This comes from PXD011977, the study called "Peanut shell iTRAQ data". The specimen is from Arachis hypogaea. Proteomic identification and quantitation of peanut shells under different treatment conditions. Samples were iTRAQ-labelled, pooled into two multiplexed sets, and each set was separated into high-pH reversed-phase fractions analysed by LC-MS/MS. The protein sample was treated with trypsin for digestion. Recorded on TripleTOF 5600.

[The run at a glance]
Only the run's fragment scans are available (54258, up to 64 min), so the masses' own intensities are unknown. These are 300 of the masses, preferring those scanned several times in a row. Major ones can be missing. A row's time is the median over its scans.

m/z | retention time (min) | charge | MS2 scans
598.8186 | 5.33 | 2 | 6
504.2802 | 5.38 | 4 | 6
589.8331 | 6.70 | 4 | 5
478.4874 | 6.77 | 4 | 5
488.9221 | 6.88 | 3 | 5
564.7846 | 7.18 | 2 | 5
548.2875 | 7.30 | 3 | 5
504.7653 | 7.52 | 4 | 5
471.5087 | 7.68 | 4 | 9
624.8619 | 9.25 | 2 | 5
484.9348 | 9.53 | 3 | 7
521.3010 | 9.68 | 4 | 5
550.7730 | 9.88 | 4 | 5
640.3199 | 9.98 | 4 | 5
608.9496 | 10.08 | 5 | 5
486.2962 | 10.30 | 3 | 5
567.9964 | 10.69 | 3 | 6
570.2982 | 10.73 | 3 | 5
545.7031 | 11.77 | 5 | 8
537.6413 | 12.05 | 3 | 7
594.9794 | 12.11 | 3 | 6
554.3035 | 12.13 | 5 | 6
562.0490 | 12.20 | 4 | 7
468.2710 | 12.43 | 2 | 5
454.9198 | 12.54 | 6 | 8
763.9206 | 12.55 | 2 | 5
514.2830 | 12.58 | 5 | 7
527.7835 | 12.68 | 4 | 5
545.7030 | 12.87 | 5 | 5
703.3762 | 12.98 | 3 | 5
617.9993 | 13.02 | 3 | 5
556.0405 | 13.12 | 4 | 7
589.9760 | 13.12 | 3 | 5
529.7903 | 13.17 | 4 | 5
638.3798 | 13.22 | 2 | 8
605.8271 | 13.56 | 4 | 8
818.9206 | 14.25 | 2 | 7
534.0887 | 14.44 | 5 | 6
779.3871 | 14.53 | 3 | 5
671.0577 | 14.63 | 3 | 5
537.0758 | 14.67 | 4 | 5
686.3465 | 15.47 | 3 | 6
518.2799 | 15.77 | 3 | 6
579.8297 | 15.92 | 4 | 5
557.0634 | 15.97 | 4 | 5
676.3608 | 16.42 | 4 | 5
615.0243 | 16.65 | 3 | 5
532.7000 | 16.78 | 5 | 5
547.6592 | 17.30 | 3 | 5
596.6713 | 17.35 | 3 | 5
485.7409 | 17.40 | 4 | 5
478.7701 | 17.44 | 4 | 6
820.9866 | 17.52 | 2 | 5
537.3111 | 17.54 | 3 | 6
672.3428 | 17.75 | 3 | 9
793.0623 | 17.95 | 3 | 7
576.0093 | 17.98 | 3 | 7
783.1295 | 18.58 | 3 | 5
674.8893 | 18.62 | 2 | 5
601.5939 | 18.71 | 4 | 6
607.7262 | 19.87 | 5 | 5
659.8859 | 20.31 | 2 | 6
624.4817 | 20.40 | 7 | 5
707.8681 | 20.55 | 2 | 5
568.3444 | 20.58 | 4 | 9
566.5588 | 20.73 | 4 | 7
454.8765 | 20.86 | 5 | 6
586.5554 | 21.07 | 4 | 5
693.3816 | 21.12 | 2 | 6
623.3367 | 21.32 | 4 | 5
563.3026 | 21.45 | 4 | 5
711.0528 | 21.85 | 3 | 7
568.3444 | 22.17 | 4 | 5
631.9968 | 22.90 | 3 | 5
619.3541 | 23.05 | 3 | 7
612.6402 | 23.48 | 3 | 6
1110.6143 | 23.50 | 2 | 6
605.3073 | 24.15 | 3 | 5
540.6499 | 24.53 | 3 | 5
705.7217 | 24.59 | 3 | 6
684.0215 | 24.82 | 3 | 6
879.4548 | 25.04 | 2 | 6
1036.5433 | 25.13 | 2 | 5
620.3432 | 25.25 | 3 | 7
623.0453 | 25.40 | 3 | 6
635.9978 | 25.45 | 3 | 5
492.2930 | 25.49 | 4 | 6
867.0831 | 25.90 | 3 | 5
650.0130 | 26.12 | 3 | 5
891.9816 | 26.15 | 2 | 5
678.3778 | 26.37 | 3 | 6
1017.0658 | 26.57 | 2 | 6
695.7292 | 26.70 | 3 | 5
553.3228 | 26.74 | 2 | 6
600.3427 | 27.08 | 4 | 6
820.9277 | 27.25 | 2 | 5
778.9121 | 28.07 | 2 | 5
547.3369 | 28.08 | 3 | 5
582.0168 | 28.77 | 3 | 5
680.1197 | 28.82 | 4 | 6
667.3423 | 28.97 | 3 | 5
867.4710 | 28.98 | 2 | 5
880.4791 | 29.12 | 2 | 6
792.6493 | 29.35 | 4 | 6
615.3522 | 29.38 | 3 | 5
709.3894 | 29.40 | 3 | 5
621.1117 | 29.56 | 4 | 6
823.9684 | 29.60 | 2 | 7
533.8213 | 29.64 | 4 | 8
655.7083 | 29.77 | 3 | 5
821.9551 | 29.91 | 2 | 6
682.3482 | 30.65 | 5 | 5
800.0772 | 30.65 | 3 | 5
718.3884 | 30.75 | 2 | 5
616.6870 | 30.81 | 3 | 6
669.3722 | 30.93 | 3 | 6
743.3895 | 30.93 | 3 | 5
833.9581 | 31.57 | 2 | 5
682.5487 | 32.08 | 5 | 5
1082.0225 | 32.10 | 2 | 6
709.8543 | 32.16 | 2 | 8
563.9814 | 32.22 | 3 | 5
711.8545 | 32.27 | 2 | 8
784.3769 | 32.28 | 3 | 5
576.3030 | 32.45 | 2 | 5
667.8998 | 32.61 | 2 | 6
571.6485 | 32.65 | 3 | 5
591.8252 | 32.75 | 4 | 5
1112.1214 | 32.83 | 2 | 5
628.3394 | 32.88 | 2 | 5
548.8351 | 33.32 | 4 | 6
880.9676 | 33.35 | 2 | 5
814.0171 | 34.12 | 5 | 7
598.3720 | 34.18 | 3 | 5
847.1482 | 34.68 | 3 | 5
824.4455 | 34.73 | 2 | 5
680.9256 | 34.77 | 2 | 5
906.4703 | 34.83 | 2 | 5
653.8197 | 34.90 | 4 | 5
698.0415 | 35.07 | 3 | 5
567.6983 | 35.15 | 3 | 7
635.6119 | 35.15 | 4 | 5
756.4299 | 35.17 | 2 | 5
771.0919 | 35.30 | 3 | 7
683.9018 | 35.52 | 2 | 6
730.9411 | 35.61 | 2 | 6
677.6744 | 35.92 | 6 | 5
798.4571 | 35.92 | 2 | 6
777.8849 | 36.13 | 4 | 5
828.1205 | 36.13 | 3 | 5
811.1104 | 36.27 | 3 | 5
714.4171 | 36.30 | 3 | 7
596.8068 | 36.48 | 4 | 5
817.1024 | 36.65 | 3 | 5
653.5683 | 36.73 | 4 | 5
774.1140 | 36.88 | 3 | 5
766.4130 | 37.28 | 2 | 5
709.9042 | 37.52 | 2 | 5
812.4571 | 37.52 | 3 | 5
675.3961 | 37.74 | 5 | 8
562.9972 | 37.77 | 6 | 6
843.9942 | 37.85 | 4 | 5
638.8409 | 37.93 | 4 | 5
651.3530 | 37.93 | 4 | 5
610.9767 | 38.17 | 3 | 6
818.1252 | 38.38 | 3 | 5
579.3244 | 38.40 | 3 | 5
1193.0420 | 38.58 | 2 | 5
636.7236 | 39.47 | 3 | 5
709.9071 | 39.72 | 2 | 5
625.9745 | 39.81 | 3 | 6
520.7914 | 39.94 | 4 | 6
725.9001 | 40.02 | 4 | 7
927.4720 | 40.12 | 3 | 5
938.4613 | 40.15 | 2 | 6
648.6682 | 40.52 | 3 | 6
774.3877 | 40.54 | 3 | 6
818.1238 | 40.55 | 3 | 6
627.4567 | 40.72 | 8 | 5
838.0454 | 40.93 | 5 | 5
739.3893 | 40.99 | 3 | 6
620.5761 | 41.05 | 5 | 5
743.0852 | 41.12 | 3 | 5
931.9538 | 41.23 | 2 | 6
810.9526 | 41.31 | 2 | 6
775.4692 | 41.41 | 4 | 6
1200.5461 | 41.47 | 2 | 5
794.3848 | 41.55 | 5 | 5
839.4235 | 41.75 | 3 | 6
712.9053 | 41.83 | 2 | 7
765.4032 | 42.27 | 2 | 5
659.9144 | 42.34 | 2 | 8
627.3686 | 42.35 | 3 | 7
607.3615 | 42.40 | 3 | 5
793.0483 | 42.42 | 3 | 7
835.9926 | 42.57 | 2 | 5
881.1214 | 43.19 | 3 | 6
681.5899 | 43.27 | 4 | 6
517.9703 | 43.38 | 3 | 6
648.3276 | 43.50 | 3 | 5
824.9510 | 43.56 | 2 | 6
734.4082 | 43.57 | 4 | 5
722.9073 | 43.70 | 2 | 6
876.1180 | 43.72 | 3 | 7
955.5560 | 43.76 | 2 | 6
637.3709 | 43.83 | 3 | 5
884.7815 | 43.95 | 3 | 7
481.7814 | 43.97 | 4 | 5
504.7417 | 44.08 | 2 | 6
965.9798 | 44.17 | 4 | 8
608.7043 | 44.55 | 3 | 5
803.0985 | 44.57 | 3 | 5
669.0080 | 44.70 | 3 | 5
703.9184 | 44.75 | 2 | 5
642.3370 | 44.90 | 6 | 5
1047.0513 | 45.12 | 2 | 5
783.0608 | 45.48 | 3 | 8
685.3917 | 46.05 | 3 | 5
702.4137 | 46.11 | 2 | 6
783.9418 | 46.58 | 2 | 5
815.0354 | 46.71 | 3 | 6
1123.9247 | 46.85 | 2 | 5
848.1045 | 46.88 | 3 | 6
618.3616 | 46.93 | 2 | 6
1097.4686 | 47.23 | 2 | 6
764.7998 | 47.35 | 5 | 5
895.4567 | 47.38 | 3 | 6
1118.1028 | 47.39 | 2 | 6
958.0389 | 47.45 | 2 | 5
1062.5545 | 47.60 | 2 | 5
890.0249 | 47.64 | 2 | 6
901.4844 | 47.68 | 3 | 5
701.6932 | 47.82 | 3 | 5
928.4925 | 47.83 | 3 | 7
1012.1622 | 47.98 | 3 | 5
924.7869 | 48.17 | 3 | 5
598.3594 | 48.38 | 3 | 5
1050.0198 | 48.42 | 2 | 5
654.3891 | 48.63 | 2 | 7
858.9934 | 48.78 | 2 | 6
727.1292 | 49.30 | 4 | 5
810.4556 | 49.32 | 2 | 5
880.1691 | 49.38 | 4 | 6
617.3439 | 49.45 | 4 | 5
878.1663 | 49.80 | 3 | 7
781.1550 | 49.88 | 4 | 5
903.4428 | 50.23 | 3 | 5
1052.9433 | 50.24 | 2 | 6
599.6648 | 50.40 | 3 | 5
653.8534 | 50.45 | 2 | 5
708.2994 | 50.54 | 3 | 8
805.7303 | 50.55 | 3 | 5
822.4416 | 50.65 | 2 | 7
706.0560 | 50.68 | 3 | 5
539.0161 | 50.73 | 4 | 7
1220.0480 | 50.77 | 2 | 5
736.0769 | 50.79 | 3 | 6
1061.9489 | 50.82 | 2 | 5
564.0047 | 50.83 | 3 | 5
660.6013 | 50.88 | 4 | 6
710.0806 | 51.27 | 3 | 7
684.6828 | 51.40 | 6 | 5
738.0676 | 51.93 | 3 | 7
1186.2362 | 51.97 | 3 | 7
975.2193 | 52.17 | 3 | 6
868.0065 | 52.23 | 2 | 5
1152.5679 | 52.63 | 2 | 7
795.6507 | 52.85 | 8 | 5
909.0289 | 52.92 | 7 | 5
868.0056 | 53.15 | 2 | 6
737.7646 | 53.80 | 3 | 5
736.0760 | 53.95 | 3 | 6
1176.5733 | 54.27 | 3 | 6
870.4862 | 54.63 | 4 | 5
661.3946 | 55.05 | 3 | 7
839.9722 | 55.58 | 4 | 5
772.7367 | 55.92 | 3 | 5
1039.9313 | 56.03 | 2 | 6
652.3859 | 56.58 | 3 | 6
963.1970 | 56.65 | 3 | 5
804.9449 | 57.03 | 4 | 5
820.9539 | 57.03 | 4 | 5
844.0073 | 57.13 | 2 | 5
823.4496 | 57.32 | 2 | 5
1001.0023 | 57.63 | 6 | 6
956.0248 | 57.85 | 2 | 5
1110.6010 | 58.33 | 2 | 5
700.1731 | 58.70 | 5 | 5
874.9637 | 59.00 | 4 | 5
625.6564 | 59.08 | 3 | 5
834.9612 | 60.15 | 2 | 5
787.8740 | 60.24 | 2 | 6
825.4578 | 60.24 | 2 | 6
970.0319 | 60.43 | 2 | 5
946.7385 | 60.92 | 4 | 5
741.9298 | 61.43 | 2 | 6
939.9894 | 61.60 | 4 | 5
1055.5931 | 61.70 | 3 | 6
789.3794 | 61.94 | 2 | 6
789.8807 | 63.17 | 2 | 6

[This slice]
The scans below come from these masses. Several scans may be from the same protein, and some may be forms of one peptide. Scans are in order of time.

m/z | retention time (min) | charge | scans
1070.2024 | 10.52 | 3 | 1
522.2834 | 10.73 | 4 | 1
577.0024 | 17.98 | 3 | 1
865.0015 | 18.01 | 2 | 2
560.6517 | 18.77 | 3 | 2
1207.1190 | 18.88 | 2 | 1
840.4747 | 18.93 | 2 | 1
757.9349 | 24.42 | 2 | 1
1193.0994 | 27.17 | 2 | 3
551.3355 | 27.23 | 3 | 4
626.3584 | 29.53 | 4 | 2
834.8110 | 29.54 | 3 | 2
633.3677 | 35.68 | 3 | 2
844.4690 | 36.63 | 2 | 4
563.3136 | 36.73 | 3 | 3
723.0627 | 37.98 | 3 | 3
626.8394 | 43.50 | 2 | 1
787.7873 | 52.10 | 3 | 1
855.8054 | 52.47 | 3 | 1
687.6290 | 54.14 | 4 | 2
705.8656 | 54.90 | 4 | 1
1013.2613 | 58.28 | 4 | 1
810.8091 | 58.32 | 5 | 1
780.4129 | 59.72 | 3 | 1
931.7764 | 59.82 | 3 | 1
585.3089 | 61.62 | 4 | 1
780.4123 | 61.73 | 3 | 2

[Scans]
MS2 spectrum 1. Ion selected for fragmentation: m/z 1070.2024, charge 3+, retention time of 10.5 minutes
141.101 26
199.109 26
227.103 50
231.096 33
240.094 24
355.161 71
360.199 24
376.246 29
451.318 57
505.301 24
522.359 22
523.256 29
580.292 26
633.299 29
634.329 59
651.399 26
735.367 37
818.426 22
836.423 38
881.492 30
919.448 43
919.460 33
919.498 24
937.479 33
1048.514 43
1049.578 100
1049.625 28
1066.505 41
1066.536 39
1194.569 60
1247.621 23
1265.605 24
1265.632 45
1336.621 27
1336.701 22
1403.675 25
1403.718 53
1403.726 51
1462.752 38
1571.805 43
Sequences that fit:
1) [iTRAQ8plex]-AEETTTEQAATEAPAPEQPATEEAK[iTRAQ8plex], probability 0.99
Source protein: Uncharacterized protein (Ahy_A01g000719, A0A445EL02)
Identified fragments:
227.103 → PE internal
231.096 → ET internal
355.161 → PEQ internal
376.246 → b1
451.318 → y1
505.301 → b2
522.359 → y2
634.329 → b3
651.399 → y3
818.426 → b5-H2O
836.423 → b5
881.492 → y5
919.460 → b6-H2O
937.479 → b6
1048.514 → b7-H2O
1049.578 → y7
1066.505 → b7
1194.569 → b8
1247.621 → b9-H2O
1265.605 → b9
1403.726 → y10
1571.805 → y12

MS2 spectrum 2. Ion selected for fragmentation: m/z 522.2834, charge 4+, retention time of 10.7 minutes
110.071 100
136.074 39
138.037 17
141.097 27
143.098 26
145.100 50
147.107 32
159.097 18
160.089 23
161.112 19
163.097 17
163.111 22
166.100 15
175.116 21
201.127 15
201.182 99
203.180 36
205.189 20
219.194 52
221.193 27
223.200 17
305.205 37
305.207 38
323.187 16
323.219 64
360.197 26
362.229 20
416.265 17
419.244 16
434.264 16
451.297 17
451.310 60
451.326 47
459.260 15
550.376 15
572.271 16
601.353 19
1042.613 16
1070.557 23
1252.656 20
Sequences that fit:
1) [iTRAQ8plex]-HRVEDELSSQANAGLR, probability 0.55
2) [iTRAQ8plex]-ERPMVVESREHVSAR, probability 0.05
Source protein: TF-B3 domain-containing protein (Ahy_B06g086043, A0A444YWM0), if the peptide is right
Identified fragments (first sequence):
110.071 → Imm-H
175.116 → y1
416.265 → y4
601.353 → y6
1070.557 → b6
1252.656 → b8-H2O

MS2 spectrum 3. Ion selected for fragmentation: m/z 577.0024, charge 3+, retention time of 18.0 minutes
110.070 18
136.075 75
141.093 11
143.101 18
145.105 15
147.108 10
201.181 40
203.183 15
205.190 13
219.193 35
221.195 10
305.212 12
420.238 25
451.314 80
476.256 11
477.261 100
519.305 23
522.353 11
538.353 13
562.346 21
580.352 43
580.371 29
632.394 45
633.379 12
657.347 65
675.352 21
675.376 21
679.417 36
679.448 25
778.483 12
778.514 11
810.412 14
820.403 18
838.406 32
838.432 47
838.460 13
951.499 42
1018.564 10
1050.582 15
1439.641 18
Sequences that fit:
1) [iTRAQ8plex]-GDPTYLVVEK[iTRAQ8plex], probability 0.99
Source protein: plastoquinol--plastocyanin reductase (Ahy_A08g039704, A0A445BX16)
Identified fragments:
136.075 → Imm-Y
305.212 → tag ion
451.314 → y1
477.261 → b2
519.305 → y6-NH3²⁺
562.346 → y2-H2O
580.352 → y2
657.347 → b4-H2O
675.352 → b4
675.376 → y9-H2O²⁺
679.417 → y3
778.483 → y4
820.403 → b5-H2O
838.432 → b5
951.499 → b6
1050.582 → b7

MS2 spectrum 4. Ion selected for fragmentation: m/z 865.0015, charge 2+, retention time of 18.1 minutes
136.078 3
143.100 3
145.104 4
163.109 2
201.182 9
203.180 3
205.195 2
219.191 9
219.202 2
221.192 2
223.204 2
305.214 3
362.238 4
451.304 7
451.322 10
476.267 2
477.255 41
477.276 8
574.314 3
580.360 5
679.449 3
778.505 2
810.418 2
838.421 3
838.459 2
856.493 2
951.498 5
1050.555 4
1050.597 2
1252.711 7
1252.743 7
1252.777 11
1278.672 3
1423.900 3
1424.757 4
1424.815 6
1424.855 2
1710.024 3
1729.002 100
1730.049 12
Same neutral mass as scan 3, at another charge and at about the same time. Shared peaks include that scan's b2, b5, b6, b7, y1 and y2.
Sequences that fit:
1) [iTRAQ8plex]-GDPTYLVVEK[iTRAQ8plex], probability 0.99
Source protein: plastoquinol--plastocyanin reductase (Ahy_A08g039704, A0A445BX16)
Identified fragments:
136.078 → Imm-Y
305.214 → tag ion
362.238 → b1
451.322 → y1
477.255 → b2
574.314 → b3
580.360 → y2
778.505 → y4
838.421 → b5
856.493 → prec-NH3²⁺
951.498 → b6
1050.597 → b7
1252.743 → y8
1278.672 → b9
1729.002 → prec

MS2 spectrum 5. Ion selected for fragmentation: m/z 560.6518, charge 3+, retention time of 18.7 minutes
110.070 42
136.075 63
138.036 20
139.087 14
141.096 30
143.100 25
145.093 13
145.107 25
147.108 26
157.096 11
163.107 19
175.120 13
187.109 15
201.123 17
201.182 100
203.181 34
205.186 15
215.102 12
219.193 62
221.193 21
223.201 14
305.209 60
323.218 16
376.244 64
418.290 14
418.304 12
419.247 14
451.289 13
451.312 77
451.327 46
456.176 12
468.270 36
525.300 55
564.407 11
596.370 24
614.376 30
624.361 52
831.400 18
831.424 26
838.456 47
Sequences that fit:
1) [iTRAQ8plex]-YGVVDVEYK[iTRAQ8plex], probability 0.99
Source protein: Expansin-like B8 (Ahy_Scaffold1g107067, A0A444WUE6)
Identified fragments:
136.075 → Imm-Y
305.209 → tag ion
451.312 → y1
468.270 → b1
525.300 → b2
596.370 → a3
614.376 → y2
624.361 → b3
838.456 → b5

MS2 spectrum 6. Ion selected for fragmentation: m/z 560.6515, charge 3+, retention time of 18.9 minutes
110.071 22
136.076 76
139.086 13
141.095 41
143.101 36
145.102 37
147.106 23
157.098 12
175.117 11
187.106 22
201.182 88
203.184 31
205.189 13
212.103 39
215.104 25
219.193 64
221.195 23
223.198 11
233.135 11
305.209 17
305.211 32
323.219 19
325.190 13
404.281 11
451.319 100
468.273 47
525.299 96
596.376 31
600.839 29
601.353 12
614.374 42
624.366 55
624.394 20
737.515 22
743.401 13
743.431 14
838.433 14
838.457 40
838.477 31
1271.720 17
The same precursor as scan 5 and at about the same time. Recurring here: scan 5's b1, b2, b3, b5, y1 and y2.
Sequences that fit:
1) [iTRAQ8plex]-YGVVDVEYK[iTRAQ8plex], probability 0.99
Source protein: Expansin-like B8 (Ahy_Scaffold1g107067, A0A444WUE6)
Identified fragments:
136.076 → Imm-Y
305.211 → tag ion
451.319 → y1
468.273 → b1
525.299 → b2
596.376 → a3
614.374 → y2
624.366 → b3
743.431 → y3
838.457 → b5

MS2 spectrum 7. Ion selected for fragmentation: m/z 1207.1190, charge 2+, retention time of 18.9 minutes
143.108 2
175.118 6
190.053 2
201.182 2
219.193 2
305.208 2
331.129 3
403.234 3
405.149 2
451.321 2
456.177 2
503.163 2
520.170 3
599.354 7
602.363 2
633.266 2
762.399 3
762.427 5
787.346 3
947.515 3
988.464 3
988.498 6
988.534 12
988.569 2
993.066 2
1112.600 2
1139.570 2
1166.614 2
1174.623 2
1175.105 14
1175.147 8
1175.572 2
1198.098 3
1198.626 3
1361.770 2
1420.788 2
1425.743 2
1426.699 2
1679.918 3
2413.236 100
Sequences that fit:
1) [Acetyl]-M[Oxidation]NTDITASTK[iTRAQ8plex]PEYPVIDR, probability 0.99
Source protein: NADH-ubiquinone oxidoreductase 21kDa subunit N-terminal domain-containing protein (Ahy_B04g069612, A0A444ZD95)
Identified fragments:
175.118 → y1
190.053 → b1
403.234 → y3
405.149 → b3
520.170 → b4
599.354 → y5
633.266 → b5
762.427 → y6
947.515 → y14²⁺
988.498 → y8
1112.600 → y17²⁺
1198.098 → prec-H2O²⁺
1420.788 → y9
1425.743 → b10
1679.918 → y12
2413.236 → prec

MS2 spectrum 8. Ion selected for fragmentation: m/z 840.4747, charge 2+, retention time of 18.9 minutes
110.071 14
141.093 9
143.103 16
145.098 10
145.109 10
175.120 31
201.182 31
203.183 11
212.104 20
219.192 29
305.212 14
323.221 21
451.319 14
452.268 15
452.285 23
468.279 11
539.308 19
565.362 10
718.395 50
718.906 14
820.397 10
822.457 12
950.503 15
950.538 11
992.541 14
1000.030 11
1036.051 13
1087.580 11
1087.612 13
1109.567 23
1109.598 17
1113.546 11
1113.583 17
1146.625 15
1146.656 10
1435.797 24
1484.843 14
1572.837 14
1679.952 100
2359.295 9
Sequences that fit:
1) [iTRAQ8plex]-YGVVDVEYK[iTRAQ8plex], probability 0.65
2) [iTRAQ8plex]-HNTLESGANK[iTRAQ8plex] selected as M+1, probability 0.10
Source protein: Expansin-like B8 (Ahy_Scaffold1g107067, A0A444WUE6), if the peptide is right
Identified fragments (first sequence):
305.212 → tag ion
451.319 → y1
468.279 → b1
1679.952 → prec

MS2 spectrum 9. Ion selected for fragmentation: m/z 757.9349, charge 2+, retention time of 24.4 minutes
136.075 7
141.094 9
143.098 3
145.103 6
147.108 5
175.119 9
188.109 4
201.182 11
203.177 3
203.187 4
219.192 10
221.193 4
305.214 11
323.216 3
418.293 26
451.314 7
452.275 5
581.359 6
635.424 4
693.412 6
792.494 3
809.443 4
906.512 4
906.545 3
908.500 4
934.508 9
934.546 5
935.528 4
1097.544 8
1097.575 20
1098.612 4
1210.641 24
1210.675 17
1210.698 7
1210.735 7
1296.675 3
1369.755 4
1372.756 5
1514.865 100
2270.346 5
Sequences that fit:
1) [iTRAQ8plex]-LYGGNVYVGLR, probability 0.99
Source protein: NERD domain-containing protein (Ahy_A05g024892, A0A445D712)
Identified fragments:
136.075 → Imm-Y
175.119 → y1
305.214 → tag ion
418.293 → b1
581.359 → b2
809.443 → b5
934.508 → y9
1097.575 → y10
1210.641 → b9-NH3
1514.865 → prec

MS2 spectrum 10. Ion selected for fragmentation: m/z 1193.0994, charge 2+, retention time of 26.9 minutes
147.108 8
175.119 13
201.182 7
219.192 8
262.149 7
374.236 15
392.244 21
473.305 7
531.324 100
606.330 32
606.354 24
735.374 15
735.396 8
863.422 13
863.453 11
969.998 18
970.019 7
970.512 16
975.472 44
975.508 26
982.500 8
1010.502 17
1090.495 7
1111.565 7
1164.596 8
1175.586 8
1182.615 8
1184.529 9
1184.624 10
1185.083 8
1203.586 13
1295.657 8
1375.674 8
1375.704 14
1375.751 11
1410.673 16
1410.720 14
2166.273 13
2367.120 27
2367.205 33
Sequences that fit:
1) [iTRAQ8plex]-SVDEQFTALDTNNDGVLSR, probability 0.99
Source protein: EF-hand domain-containing protein (Ahy_A01g003983, A0A445EUE7)
Identified fragments:
175.119 → y1
262.149 → y2
392.244 → b1
473.305 → b2-H2O
531.324 → y5
606.330 → b3
735.374 → b4
863.453 → b5
975.472 → y9
1010.502 → b6
1090.495 → y10
1111.565 → b7
1164.596 → b8-H2O
1182.615 → b8
1203.586 → y11
1295.657 → b9
1375.674 → y13
1410.720 → b10

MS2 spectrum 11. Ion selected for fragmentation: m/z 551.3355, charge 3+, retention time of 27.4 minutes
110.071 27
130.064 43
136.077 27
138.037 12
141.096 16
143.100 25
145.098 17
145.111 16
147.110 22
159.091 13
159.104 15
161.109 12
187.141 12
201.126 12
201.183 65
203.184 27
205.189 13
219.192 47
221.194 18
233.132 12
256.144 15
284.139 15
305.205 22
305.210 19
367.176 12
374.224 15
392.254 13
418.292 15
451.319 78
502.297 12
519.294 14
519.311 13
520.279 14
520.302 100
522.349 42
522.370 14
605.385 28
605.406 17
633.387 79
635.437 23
Sequences that fit:
1) [iTRAQ8plex]-SAGLPWTLAK[iTRAQ8plex], probability 0.99
Source protein: Isomerase-like protein (Q45W70)
Identified fragments:
159.091 → Imm-W
305.210 → tag ion
451.319 → y1
502.297 → b3-H2O
520.302 → b3
522.349 → y2
633.387 → b4
635.437 → y3

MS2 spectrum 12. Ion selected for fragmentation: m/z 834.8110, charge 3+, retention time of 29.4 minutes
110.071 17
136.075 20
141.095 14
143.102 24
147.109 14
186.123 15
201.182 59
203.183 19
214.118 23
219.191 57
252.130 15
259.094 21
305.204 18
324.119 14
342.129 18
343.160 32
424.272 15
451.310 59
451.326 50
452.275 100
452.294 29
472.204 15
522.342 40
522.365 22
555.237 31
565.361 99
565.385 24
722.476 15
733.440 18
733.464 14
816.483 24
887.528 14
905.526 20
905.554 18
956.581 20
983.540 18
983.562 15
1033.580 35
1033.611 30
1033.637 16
Sequences that fit:
1) [iTRAQ8plex]-FLPATAQVASQQGTYLAK[iTRAQ8plex], probability 0.90
Source protein: NADH:ubiquinone reductase (non-electrogenic) (Ahy_A02g005816, A0A445E8H6)
Identified fragments:
136.075 → Imm-Y
451.326 → y1
452.275 → b1
522.365 → y2
565.361 → b2
733.464 → b4
816.483 → b5-H2O
887.528 → b6-H2O
905.526 → b6
956.581 → y6
1033.611 → b7

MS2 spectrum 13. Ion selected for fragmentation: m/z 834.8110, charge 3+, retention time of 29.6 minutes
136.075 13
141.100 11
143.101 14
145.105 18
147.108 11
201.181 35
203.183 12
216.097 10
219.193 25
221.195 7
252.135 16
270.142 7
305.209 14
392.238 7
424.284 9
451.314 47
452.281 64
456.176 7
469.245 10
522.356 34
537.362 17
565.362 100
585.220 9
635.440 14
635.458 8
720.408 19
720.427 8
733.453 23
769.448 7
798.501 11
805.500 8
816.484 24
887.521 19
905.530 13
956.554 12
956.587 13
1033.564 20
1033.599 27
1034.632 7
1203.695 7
The same precursor as scan 12 and at about the same time. Shared peaks include scan 12's b1, b2, b4, b6, b7, y1, y2 and y6.
Sequences that fit:
1) [iTRAQ8plex]-FLPATAQVASQQGTYLAK[iTRAQ8plex], probability 0.99
Source protein: NADH:ubiquinone reductase (non-electrogenic) (Ahy_A02g005816, A0A445E8H6)
Identified fragments:
136.075 → Imm-Y
216.097 → SQ internal
252.135 → PAT-H2O internal
270.142 → PAT internal
305.209 → tag ion
424.284 → a1
451.314 → y1
452.281 → b1
522.356 → y2
537.362 → a2
565.362 → b2
635.440 → y3
733.453 → b4
798.501 → y4
816.484 → b5-H2O
887.521 → b6-H2O
905.530 → b6
956.587 → y6
1033.599 → b7
1203.695 → b9

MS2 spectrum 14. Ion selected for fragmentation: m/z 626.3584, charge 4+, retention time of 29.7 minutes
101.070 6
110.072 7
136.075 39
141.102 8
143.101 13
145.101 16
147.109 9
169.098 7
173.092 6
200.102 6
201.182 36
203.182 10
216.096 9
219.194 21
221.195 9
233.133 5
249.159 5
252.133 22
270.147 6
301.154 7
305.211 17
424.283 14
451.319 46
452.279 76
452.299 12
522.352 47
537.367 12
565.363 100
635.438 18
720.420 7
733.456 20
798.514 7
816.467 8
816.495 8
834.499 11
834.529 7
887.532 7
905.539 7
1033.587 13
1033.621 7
Same neutral mass as scan 12, at another charge and at about the same time. The peaks in common include that scan's b1, b2, b4, b6, y1 and y2.
Sequences that fit:
1) [iTRAQ8plex]-FLPATAQVASQQGTYLAK[iTRAQ8plex], probability 0.99
Source protein: NADH:ubiquinone reductase (non-electrogenic) (Ahy_A02g005816, A0A445E8H6)
Identified fragments:
101.070 → Imm-Q
136.075 → Imm-Y
141.102 → PA-CO internal
169.098 → PA internal
173.092 → AT internal
200.102 → AQ internal
216.096 → SQ internal
305.211 → tag ion
424.283 → a1
451.319 → y1
452.279 → b1
522.352 → y2
537.367 → a2
565.363 → b2
635.438 → y3
733.456 → b4
798.514 → y4
816.495 → b5-H2O
834.499 → b5
887.532 → b6-H2O
905.539 → b6
1033.587 → b7

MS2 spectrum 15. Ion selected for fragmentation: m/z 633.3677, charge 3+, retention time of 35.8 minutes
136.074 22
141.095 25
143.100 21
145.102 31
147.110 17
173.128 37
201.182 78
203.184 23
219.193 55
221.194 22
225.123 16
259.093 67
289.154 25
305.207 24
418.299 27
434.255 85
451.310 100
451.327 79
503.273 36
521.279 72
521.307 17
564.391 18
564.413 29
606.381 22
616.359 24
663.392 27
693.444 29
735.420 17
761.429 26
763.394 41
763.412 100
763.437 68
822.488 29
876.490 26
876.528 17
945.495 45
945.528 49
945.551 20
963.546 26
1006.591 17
Sequences that fit:
1) [iTRAQ8plex]-ESIELSIEELK[iTRAQ8plex], probability 0.99
Source protein: NADH:ubiquinone reductase (non-electrogenic) (Ahy_A02g005816, A0A445E8H6)
Identified fragments:
259.093 → EE internal
434.255 → b1
451.310 → y1
503.273 → b2-H2O
521.279 → b2
564.413 → y2
606.381 → a3
616.359 → b3-H2O
693.444 → y3
735.420 → a4
763.412 → b4
822.488 → y4
876.490 → b5
945.528 → b6-H2O
963.546 → b6

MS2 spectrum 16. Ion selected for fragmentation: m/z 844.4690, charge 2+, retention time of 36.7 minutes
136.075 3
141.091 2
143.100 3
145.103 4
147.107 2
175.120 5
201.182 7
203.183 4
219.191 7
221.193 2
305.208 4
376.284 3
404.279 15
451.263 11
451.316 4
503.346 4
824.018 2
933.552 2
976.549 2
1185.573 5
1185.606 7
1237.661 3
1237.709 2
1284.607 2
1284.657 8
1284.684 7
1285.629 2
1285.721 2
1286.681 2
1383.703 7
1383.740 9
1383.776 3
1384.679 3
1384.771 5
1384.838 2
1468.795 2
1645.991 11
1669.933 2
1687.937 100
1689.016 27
Sequences that fit:
1) [iTRAQ8plex]-VVGNFSTLDYLR, probability 0.90
Source protein: NADH-ubiquinone oxidoreductase 21kDa subunit N-terminal domain-containing protein (Ahy_B04g069612, A0A444ZD95)
Identified fragments:
136.075 → Imm-Y
175.120 → y1
376.284 → a1
404.279 → b1
451.263 → y3
503.346 → b2
1185.606 → y10
1237.661 → b9
1284.657 → y11
1383.703 → b10-NH3

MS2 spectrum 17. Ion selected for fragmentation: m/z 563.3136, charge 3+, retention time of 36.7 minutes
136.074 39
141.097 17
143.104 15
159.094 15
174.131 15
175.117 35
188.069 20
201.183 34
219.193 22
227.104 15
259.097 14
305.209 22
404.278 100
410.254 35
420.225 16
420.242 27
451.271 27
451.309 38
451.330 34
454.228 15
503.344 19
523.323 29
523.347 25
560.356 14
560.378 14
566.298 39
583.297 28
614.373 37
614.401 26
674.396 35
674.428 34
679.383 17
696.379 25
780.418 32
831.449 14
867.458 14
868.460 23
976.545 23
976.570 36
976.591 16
The same neutral mass as scan 16, at another charge and at about the same time. The peaks in common include scan 16's b1, b2, y1 and y3.
Sequences that fit:
1) [iTRAQ8plex]-VVGNFSTLDYLR, probability 0.99
Source protein: NADH-ubiquinone oxidoreductase 21kDa subunit N-terminal domain-containing protein (Ahy_B04g069612, A0A444ZD95)
Identified fragments:
136.074 → Imm-Y
175.117 → y1
404.278 → b1
451.271 → y3
503.344 → b2
560.378 → b3
566.298 → y4
679.383 → y5
780.418 → y6
867.458 → y7

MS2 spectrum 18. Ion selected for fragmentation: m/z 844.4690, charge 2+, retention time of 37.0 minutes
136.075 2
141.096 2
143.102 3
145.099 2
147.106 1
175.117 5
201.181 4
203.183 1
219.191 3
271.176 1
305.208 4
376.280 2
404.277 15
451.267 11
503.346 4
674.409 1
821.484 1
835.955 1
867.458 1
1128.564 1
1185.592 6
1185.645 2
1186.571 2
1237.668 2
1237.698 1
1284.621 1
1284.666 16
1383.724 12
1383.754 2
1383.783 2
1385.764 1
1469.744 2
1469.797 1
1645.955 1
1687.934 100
Same precursor as scan 16 and at about the same time. Recurring here: scan 16's b1, b2, b9, y1, y3, y10 and y11.
Sequences that fit:
1) [iTRAQ8plex]-VVGNFSTLDYLR, probability 0.99
Source protein: NADH-ubiquinone oxidoreductase 21kDa subunit N-terminal domain-containing protein (Ahy_B04g069612, A0A444ZD95)
Identified fragments:
136.075 → Imm-Y
175.117 → y1
271.176 → y2-NH3
376.280 → a1
404.277 → b1
451.267 → y3
503.346 → b2
674.409 → b4
821.484 → b5
835.955 → prec-NH3²⁺
867.458 → y7
1128.564 → y9
1185.592 → y10
1237.668 → b9
1284.666 → y11
1383.724 → b10-NH3
1687.934 → prec

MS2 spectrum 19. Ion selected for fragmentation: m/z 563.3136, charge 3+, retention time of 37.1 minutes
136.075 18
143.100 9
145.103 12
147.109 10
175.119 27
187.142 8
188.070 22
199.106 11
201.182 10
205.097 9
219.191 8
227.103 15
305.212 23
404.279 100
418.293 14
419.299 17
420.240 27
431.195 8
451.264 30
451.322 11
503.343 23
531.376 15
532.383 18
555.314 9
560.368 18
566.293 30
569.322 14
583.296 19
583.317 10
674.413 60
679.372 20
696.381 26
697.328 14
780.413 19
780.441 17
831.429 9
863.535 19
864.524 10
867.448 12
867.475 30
The same precursor as scan 17 and at about the same time. Recurring here: that scan's b2, b3, y1, y3, y4, y5, y6 and y7.
Sequences that fit:
1) [iTRAQ8plex]-VVGNFSTLDYLR, probability 0.99
Source protein: NADH-ubiquinone oxidoreductase 21kDa subunit N-terminal domain-containing protein (Ahy_B04g069612, A0A444ZD95)
Identified fragments:
136.075 → Imm-Y
175.119 → y1
305.212 → tag ion
404.279 → b1
451.264 → y3
503.343 → b2
532.383 → a3
560.368 → b3
566.293 → y4
674.413 → b4
679.372 → y5
780.413 → y6
867.448 → y7

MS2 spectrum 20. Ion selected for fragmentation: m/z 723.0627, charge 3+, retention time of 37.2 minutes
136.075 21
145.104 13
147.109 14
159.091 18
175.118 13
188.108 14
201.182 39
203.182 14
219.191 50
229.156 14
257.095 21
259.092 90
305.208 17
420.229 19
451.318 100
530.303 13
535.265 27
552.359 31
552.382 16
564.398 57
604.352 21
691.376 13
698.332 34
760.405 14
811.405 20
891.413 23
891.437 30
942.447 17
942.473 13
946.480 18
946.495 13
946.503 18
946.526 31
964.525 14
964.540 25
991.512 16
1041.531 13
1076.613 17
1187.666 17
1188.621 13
Sequences that fit:
1) [iTRAQ8plex]-DALGN[Deamidated]DVLADQWLK[iTRAQ8plex], probability 0.40
Source protein: plastoquinol--plastocyanin reductase (Ahy_A08g039704, A0A445BX16), if the peptide is right
Identified fragments:
159.091 → Imm-W
451.318 → y1
564.398 → y2
604.352 → b3
891.437 → b6

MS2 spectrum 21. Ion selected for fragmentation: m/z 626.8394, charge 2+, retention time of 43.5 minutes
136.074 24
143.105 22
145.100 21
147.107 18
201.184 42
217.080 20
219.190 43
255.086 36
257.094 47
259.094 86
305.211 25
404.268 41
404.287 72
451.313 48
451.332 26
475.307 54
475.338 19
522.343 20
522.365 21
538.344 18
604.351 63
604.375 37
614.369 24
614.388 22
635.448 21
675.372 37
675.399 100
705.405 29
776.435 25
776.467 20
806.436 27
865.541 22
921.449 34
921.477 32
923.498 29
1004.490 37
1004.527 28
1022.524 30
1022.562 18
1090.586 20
Sequences that fit:
1) [iTRAQ8plex]-VAEAMDTLV, probability 0.99
Source protein: Helicase ATP-binding domain-containing protein (Ahy_B05g073772, A0A444YWX3)
Identified fragments:
404.287 → b1
604.351 → b3
675.399 → b4
806.436 → b5
921.477 → b6
1004.490 → b7-H2O
1022.524 → b7

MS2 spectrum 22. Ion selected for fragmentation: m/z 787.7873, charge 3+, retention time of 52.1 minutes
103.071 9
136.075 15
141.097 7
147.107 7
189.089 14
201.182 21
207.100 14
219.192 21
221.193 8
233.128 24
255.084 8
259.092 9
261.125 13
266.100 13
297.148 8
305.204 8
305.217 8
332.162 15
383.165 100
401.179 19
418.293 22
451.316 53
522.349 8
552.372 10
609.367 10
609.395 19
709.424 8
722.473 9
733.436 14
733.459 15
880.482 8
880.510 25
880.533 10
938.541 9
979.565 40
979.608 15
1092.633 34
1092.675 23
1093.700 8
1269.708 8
Sequences that fit:
1) [iTRAQ8plex]-LTVN[Deamidated]FVLPYASELSAK[iTRAQ8plex], probability 0.95
Source protein: ATP synthase subunit delta', mitochondrial (DS421_19g648370, A0A6B9V7J1)
Identified fragments:
136.075 → Imm-Y
332.162 → PYA internal
418.293 → b1
451.316 → y1
522.349 → y2
609.395 → y3
722.473 → y4
733.436 → b4
880.510 → b5
938.541 → y6
979.565 → b6
1092.675 → b7
1269.708 → y9

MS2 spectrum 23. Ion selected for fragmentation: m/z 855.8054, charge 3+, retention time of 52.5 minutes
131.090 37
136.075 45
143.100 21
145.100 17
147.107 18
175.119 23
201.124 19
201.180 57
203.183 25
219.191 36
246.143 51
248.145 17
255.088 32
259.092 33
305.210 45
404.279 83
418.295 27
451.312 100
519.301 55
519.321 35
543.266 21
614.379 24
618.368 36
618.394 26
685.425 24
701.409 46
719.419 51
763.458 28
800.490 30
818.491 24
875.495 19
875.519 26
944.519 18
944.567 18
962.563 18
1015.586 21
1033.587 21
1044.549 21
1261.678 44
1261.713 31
Sequences that fit:
1) [iTRAQ8plex]-VDVTVGSALDIFGGNMAYK[iTRAQ8plex], probability 0.90
Source protein: 1-(5-phosphoribosyl)-5-[(5-phosphoribosylamino)methylideneamino] imidazole-4-carboxamide isomerase HISN3, chloroplastic (Ahy_A02g009809, A0A445EIG0)
Identified fragments:
136.075 → Imm-Y
201.124 → VT internal
305.210 → tag ion
404.279 → b1
451.312 → y1
519.301 → b2
614.379 → y2
618.368 → b3
685.425 → y3
701.409 → b4-H2O
719.419 → b4
800.490 → b5-H2O
818.491 → b5
875.519 → b6
944.519 → b7-H2O
962.563 → b7
1015.586 → b8-H2O
1033.587 → b8
1044.549 → y7
1261.678 → b10

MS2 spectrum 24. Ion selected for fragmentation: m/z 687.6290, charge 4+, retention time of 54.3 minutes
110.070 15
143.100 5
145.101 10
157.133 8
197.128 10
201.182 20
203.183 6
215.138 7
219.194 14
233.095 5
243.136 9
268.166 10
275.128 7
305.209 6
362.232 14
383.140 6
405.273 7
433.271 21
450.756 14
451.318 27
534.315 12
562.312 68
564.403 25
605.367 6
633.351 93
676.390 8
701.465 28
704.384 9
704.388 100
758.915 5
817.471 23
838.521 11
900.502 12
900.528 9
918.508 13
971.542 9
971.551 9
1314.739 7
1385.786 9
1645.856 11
Sequences that fit:
1) [iTRAQ8plex]-GLMPSQATFVAVIDMC[Carbamidomethyl]ASLK[iTRAQ8plex], probability 0.60
Source protein: Pentatricopeptide repeat-containing protein (Ahy_B03g066685, A0A445A4R3), if the peptide is right
Identified fragments:
362.232 → b1
451.318 → y1
564.403 → y2
900.502 → b6-H2O
918.508 → b6
971.542 → b7-H2O

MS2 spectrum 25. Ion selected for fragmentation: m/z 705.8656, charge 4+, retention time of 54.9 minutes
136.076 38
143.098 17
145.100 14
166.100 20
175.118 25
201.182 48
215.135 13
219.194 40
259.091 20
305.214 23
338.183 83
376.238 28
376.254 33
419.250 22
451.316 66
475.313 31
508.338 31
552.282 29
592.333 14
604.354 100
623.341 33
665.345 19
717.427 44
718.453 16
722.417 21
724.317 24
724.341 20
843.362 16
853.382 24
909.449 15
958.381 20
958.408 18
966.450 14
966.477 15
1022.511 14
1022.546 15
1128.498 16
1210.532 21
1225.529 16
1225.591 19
Sequences that fit:
1) [iTRAQ8plex]-AVELFNEAK[iTRAQ8plex]DEIEGDVDYR, probability 0.99
Source protein: Neutral ceramidase (Ahy_A01g004481, A0A445EW68)
Identified fragments:
136.076 → Imm-Y
175.118 → y1
305.214 → tag ion
338.183 → y2
376.254 → b1
475.313 → b2
552.282 → y4
604.354 → b3
724.317 → y6
853.382 → y7
966.450 → y8
1210.532 → y10

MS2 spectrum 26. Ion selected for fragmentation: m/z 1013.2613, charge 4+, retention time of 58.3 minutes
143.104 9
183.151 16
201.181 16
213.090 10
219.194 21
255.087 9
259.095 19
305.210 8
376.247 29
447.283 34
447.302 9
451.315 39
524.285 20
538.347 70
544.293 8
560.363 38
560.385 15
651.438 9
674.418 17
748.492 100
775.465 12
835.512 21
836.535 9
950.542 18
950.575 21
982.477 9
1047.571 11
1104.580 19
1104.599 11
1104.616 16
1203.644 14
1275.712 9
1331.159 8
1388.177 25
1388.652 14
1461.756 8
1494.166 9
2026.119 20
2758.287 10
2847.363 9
Sequences that fit:
1) [iTRAQ8plex]-AAINTSNAGVEEAMNWLLSHMDDPDIDSPISK[iTRAQ8plex], probability 0.99
Source protein: Ubiquitin carboxyl-terminal hydrolase (Ahy_B08g092859, A0A444Y4Z0)
Identified fragments:
305.210 → tag ion
376.247 → b1
447.283 → b2
451.315 → y1
538.347 → y2
560.363 → b3
651.438 → y3
674.418 → b4
748.492 → y4
775.465 → b5
835.512 → y5
950.542 → y6
1047.571 → b8
1104.599 → b9
1203.644 → b10
1275.712 → y9
1388.177 → b23²⁺
1461.756 → b12
1494.166 → b25²⁺
2758.287 → b23-NH3
2847.363 → y22

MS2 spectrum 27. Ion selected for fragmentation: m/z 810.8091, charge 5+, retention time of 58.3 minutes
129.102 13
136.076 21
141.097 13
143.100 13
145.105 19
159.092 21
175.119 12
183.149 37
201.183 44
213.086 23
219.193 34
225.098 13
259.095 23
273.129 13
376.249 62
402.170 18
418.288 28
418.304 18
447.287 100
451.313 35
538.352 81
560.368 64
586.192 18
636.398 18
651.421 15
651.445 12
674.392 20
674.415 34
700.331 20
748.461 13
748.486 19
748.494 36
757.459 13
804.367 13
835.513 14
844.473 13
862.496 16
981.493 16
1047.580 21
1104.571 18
The same neutral mass as scan 26, in a different charge state and at about the same time. Recurring here: scan 26's b3, b4, b8, y1, y2, y3, y4 and y5.
Sequences that fit:
1) [iTRAQ8plex]-AAINTSNAGVEEAMNWLLSHMDDPDIDSPISK[iTRAQ8plex], probability 0.90
Source protein: Ubiquitin carboxyl-terminal hydrolase (Ahy_B08g092859, A0A444Y4Z0)
Identified fragments:
159.092 → Imm-W
213.086 → DP internal
225.098 → SH internal
376.249 → b1
447.287 → b2
451.313 → y1
538.352 → y2
560.368 → b3
651.445 → y3
674.415 → b4
748.486 → y4
757.459 → b5-H2O
835.513 → y5
844.473 → b6-H2O
862.496 → b6
1047.580 → b8

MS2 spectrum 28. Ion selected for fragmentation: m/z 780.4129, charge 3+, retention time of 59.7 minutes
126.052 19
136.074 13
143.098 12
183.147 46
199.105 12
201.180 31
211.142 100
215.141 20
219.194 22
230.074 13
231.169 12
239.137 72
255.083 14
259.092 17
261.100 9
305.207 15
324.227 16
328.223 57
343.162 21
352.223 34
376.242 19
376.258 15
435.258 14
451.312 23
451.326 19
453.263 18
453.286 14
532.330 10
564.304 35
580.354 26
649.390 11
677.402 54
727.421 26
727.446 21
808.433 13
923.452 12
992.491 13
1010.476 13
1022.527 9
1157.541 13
Sequences that fit:
1) [iTRAQ8plex]-AMGIMN[Deamidated]SFINDIFEK[iTRAQ8plex], probability 0.99
Source protein: Histone H2B (Ahy_A01g003225, A0A445ESG0)
Identified fragments:
305.207 → tag ion
376.242 → b1
451.312 → y1
564.304 → b3
580.354 → y2
649.390 → a4
677.402 → b4
727.421 → y3
808.433 → b5
923.452 → b6
992.491 → b7-H2O
1010.476 → b7
1157.541 → b8

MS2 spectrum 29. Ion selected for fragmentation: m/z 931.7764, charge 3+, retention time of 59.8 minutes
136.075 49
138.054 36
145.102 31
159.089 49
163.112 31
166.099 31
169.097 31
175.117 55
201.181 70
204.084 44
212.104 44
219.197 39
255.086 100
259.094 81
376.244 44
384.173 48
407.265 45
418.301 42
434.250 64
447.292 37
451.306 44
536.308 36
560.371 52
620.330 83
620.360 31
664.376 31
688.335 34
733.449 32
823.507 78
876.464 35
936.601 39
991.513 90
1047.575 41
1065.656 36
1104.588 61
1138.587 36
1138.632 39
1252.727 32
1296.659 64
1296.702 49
Sequences that fit:
1) [iTRAQ8plex]-AAINTSNAGVEEAMNWLLSHMDD, probability 0.45
Source protein: Ubiquitin carboxyl-terminal hydrolase (Ahy_B08g092859, A0A444Y4Z0), if the peptide is right
Identified fragments:
159.089 → Imm-W
259.094 → y4²⁺
376.244 → b1
447.292 → b2
560.371 → b3
1047.575 → b8
1104.588 → b9

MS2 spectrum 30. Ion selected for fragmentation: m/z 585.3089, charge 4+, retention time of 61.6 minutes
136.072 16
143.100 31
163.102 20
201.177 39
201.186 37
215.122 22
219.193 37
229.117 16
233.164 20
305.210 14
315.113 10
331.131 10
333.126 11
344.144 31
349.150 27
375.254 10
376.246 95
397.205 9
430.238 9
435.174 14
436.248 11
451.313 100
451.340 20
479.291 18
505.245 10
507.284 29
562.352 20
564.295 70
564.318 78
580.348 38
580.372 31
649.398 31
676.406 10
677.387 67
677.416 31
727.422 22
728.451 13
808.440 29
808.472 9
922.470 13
Compared with scan 28, the neutral mass is about 1.01 Da lighter. The peaks in common include scan 28's b1, b4, y1 and y3.
Sequences that fit:
1) [iTRAQ8plex]-AMGIMNSFINDIFEK[iTRAQ8plex], probability 0.90
Source protein: Histone H2B (Ahy_A01g003225, A0A445ESG0)
Identified fragments:
229.117 → DI internal
305.210 → tag ion
349.150 → NSF internal
376.246 → b1
451.313 → y1
479.291 → a2
507.284 → b2
649.398 → a4
677.387 → b4
727.422 → y3
922.470 → b6

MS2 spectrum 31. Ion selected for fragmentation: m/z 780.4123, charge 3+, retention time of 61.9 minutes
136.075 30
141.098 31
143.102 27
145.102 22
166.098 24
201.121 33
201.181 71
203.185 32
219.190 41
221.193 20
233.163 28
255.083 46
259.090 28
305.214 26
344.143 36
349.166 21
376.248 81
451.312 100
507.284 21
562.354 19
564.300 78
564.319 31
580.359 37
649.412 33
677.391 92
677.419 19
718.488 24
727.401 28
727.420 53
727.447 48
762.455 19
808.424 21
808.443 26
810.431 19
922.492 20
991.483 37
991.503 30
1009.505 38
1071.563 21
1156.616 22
Same precursor as scan 28, but 2 min later. A modification may sit on another residue here, which would move the fragments between the two sites. Recurring here: that scan's b1, b4, b5, y1, y2 and y3.
Sequences that fit:
1) [iTRAQ8plex]-AMGIMNSFIN[Deamidated]DIFEK[iTRAQ8plex], probability 0.70
2) [iTRAQ8plex]-AMGIMNSFINDIFEK[iTRAQ8plex] selected as M+1, probability 0.20
Source protein: Histone H2B (Ahy_A01g003225, A0A445ESG0)
Identified fragments (first sequence):
344.143 → IN[Deamidated]D internal
376.248 → b1
451.312 → y1
507.284 → b2
562.354 → y2-H2O
564.319 → b3
580.359 → y2
677.391 → b4
727.420 → y3
808.443 → b5
922.492 → b6
991.503 → b7-H2O
1009.505 → b7

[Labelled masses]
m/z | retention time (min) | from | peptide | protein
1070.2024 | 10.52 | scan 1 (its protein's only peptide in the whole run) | [iTRAQ8plex]-AEETTTEQAATEAPAPEQPATEEAK[iTRAQ8plex] | Uncharacterized protein (A0A445EL02) (rests on one peptide)
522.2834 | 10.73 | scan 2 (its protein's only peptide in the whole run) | [iTRAQ8plex]-HRVEDELSSQANAGLR (uncertain) | TF-B3 domain-containing protein (A0A444YWM0), if the peptide is right (rests on one peptide)
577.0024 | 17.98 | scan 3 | [iTRAQ8plex]-GDPTYLVVEK[iTRAQ8plex] | plastoquinol--plastocyanin reductase (A0A445BX16)
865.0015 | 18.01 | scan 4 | [iTRAQ8plex]-GDPTYLVVEK[iTRAQ8plex] | plastoquinol--plastocyanin reductase (A0A445BX16)
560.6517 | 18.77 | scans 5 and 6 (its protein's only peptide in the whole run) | [iTRAQ8plex]-YGVVDVEYK[iTRAQ8plex] | Expansin-like B8 (A0A444WUE6) (rests on one peptide)
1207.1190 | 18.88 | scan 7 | [Acetyl]-M[Oxidation]NTDITASTK[iTRAQ8plex]PEYPVIDR | NADH-ubiquinone oxidoreductase 21kDa subunit N-terminal domain-containing protein (A0A444ZD95)
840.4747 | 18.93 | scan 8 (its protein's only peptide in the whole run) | [iTRAQ8plex]-YGVVDVEYK[iTRAQ8plex] (uncertain) | Expansin-like B8 (A0A444WUE6), if the peptide is right (rests on one peptide)
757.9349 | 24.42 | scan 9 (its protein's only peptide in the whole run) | [iTRAQ8plex]-LYGGNVYVGLR | NERD domain-containing protein (A0A445D712) (rests on one peptide)
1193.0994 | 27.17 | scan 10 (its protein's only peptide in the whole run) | [iTRAQ8plex]-SVDEQFTALDTNNDGVLSR | EF-hand domain-containing protein (A0A445EUE7) (rests on one peptide)
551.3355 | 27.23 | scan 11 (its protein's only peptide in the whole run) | [iTRAQ8plex]-SAGLPWTLAK[iTRAQ8plex] | Isomerase-like protein (Q45W70) (rests on one peptide)
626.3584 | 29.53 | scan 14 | [iTRAQ8plex]-FLPATAQVASQQGTYLAK[iTRAQ8plex] | NADH:ubiquinone reductase (non-electrogenic) (A0A445E8H6)
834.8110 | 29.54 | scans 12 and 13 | [iTRAQ8plex]-FLPATAQVASQQGTYLAK[iTRAQ8plex] | NADH:ubiquinone reductase (non-electrogenic) (A0A445E8H6)
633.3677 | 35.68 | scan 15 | [iTRAQ8plex]-ESIELSIEELK[iTRAQ8plex] | NADH:ubiquinone reductase (non-electrogenic) (A0A445E8H6)
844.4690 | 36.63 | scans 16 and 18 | [iTRAQ8plex]-VVGNFSTLDYLR | NADH-ubiquinone oxidoreductase 21kDa subunit N-terminal domain-containing protein (A0A444ZD95)
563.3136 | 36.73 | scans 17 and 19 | [iTRAQ8plex]-VVGNFSTLDYLR | NADH-ubiquinone oxidoreductase 21kDa subunit N-terminal domain-containing protein (A0A444ZD95)
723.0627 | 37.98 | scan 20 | [iTRAQ8plex]-DALGN[Deamidated]DVLADQWLK[iTRAQ8plex] (only a guess) | plastoquinol--plastocyanin reductase (A0A445BX16), if the peptide is right
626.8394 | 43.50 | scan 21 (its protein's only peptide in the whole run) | [iTRAQ8plex]-VAEAMDTLV | Helicase ATP-binding domain-containing protein (A0A444YWX3) (rests on one peptide)
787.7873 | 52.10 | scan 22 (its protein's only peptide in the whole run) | [iTRAQ8plex]-LTVN[Deamidated]FVLPYASELSAK[iTRAQ8plex] | ATP synthase subunit delta', mitochondrial (A0A6B9V7J1) (rests on one peptide)
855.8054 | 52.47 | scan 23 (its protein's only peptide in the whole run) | [iTRAQ8plex]-VDVTVGSALDIFGGNMAYK[iTRAQ8plex] | 1-(5-phosphoribosyl)-5-[(5-phosphoribosylamino)methylideneamino] imidazole-4-carboxamide isomerase HISN3, chloroplastic (A0A445EIG0) (rests on one peptide)
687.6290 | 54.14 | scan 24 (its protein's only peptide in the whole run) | [iTRAQ8plex]-GLMPSQATFVAVIDMC[Carbamidomethyl]ASLK[iTRAQ8plex] (uncertain) | Pentatricopeptide repeat-containing protein (A0A445A4R3), if the peptide is right (rests on one peptide)
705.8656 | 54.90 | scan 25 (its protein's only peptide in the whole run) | [iTRAQ8plex]-AVELFNEAK[iTRAQ8plex]DEIEGDVDYR | Neutral ceramidase (A0A445EW68) (rests on one peptide)
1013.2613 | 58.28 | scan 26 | [iTRAQ8plex]-AAINTSNAGVEEAMNWLLSHMDDPDIDSPISK[iTRAQ8plex] | Ubiquitin carboxyl-terminal hydrolase (A0A444Y4Z0)
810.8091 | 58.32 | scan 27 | [iTRAQ8plex]-AAINTSNAGVEEAMNWLLSHMDDPDIDSPISK[iTRAQ8plex] | Ubiquitin carboxyl-terminal hydrolase (A0A444Y4Z0)
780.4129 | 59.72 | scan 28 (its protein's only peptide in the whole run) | [iTRAQ8plex]-AMGIMN[Deamidated]SFINDIFEK[iTRAQ8plex] | Histone H2B (A0A445ESG0) (rests on one peptide)
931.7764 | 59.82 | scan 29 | [iTRAQ8plex]-AAINTSNAGVEEAMNWLLSHMDD (only a guess) | Ubiquitin carboxyl-terminal hydrolase (A0A444Y4Z0), if the peptide is right
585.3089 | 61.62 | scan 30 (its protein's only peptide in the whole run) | [iTRAQ8plex]-AMGIMNSFINDIFEK[iTRAQ8plex] | Histone H2B (A0A445ESG0) (rests on one peptide)
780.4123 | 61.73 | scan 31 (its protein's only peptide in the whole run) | [iTRAQ8plex]-AMGIMNSFIN[Deamidated]DIFEK[iTRAQ8plex] (uncertain) | Histone H2B (A0A445ESG0) (rests on one peptide)

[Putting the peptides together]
- Scans 7, 16, 17, 18 and 19: 2 peptides of NADH-ubiquinone oxidoreductase 21kDa subunit N-terminal domain-containing protein (Ahy_B04g069612, A0A444ZD95). These scans cover residues 1-18 and 25-36 of its 101 residues.
- Scans 12, 13, 14 and 15: 2 peptides of NADH:ubiquinone reductase (non-electrogenic) (Ahy_A02g005816, A0A445E8H6). These scans cover residues 443-453 and 465-482 of its 580 residues.